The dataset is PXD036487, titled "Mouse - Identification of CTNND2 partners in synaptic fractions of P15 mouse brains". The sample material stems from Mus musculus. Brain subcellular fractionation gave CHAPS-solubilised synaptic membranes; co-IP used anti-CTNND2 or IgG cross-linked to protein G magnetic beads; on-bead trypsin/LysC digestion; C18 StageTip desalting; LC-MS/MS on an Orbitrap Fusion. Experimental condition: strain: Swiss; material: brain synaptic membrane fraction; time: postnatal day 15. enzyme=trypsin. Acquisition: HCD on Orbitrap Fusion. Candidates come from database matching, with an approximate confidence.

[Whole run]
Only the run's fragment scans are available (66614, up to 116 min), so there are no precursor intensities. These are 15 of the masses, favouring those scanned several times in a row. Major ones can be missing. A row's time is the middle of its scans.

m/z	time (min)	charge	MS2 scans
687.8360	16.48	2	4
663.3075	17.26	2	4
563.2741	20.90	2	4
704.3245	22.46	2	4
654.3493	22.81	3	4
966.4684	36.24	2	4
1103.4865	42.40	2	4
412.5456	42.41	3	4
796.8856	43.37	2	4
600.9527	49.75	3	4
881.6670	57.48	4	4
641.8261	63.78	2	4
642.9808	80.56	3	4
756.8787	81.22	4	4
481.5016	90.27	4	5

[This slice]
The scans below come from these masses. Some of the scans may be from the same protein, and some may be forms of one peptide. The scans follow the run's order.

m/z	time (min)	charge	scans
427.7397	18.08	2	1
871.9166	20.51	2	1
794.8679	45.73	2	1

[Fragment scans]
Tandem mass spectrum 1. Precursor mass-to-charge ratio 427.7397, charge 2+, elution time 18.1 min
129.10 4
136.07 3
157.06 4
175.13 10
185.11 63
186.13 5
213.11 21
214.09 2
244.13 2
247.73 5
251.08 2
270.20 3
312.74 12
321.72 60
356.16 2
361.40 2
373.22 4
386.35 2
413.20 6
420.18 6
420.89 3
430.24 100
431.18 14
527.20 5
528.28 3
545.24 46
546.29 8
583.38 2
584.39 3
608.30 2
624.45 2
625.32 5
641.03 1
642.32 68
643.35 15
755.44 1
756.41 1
Identified fragments:
- 175.13: y1
- 373.22: y3
- 413.20: y4-NH3
- 430.24: y4
- 625.32: y6-NH3
- 642.32: y6
Best match: VIPDGPTR
Est. probability: 99%
Next best: none
From: Vacuolar protein sorting 13D (Vps13d, B1ART2)

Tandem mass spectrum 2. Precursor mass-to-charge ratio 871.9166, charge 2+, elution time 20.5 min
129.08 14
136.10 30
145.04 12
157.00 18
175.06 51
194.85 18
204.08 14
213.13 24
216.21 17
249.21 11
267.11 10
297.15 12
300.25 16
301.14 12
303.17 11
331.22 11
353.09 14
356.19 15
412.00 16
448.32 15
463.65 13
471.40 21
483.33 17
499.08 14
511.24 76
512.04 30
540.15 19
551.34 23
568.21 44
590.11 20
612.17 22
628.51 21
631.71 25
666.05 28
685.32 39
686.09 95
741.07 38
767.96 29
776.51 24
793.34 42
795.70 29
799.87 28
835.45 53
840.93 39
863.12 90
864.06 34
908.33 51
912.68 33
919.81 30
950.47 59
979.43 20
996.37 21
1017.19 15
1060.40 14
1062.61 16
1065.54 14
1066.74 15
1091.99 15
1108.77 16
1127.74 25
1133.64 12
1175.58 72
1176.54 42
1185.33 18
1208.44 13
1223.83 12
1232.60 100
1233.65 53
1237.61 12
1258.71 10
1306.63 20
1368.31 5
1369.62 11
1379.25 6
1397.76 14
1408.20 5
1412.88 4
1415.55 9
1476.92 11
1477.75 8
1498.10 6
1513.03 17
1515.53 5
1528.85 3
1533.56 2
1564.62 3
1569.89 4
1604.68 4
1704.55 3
Identified fragments:
- 303.17: y2
- 511.24: b5
- 685.32: y13++
- 793.34: b8
- 835.45: y8
- 950.47: y9
- 979.43: b10
- 1175.58: y11
- 1232.60: y12
- 1369.62: y13
Best match: TGSQHGPQN[+0.9840]AAAATFQR
Est. probability: 75%
Next best: something unlisted (25%)
From: Catenin delta-2 (Ctnnd2, O35927), if the peptide is right

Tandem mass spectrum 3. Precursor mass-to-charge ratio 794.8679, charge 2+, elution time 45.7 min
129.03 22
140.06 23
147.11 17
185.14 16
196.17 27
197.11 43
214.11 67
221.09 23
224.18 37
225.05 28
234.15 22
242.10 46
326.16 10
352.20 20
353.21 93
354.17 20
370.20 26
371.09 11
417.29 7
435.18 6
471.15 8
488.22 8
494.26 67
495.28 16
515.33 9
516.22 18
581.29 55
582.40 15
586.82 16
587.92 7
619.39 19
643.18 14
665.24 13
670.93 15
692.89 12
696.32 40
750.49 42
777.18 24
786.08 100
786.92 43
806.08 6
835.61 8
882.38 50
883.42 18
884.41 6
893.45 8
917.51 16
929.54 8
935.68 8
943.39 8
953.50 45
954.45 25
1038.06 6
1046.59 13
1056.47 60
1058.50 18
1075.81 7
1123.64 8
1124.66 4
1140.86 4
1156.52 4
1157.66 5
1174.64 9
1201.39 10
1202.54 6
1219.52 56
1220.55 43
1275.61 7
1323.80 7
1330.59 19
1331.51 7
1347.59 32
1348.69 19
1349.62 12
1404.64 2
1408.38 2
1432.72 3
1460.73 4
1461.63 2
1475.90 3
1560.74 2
Identified fragments:
- 147.11: y1
- 234.15: y2
- 352.20: b3-H2O
- 370.20: b3
- 435.18: internal-SPYS
- 494.26: y4
- 516.22: b4-NH3
- 581.29: y5
- 696.32: y6
- 882.38: y8
- 893.45: b8
- 1056.47: y10
- 1202.54: y11-NH3
- 1219.52: y11
- 1330.59: y12-NH3
- 1347.59: y12
- 1460.73: y13
Best match: QLQYCASVDSPYSK
Est. probability: 99%
Next best: none
From: Catenin delta-2 (Ctnnd2, O35927)

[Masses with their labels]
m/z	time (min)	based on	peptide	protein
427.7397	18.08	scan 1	VIPDGPTR	Vps13d
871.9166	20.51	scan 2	TGSQHGPQN[+0.9840]AAAATFQR (uncertain)	Ctnnd2, if the peptide is right
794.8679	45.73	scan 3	QLQYCASVDSPYSK	Ctnnd2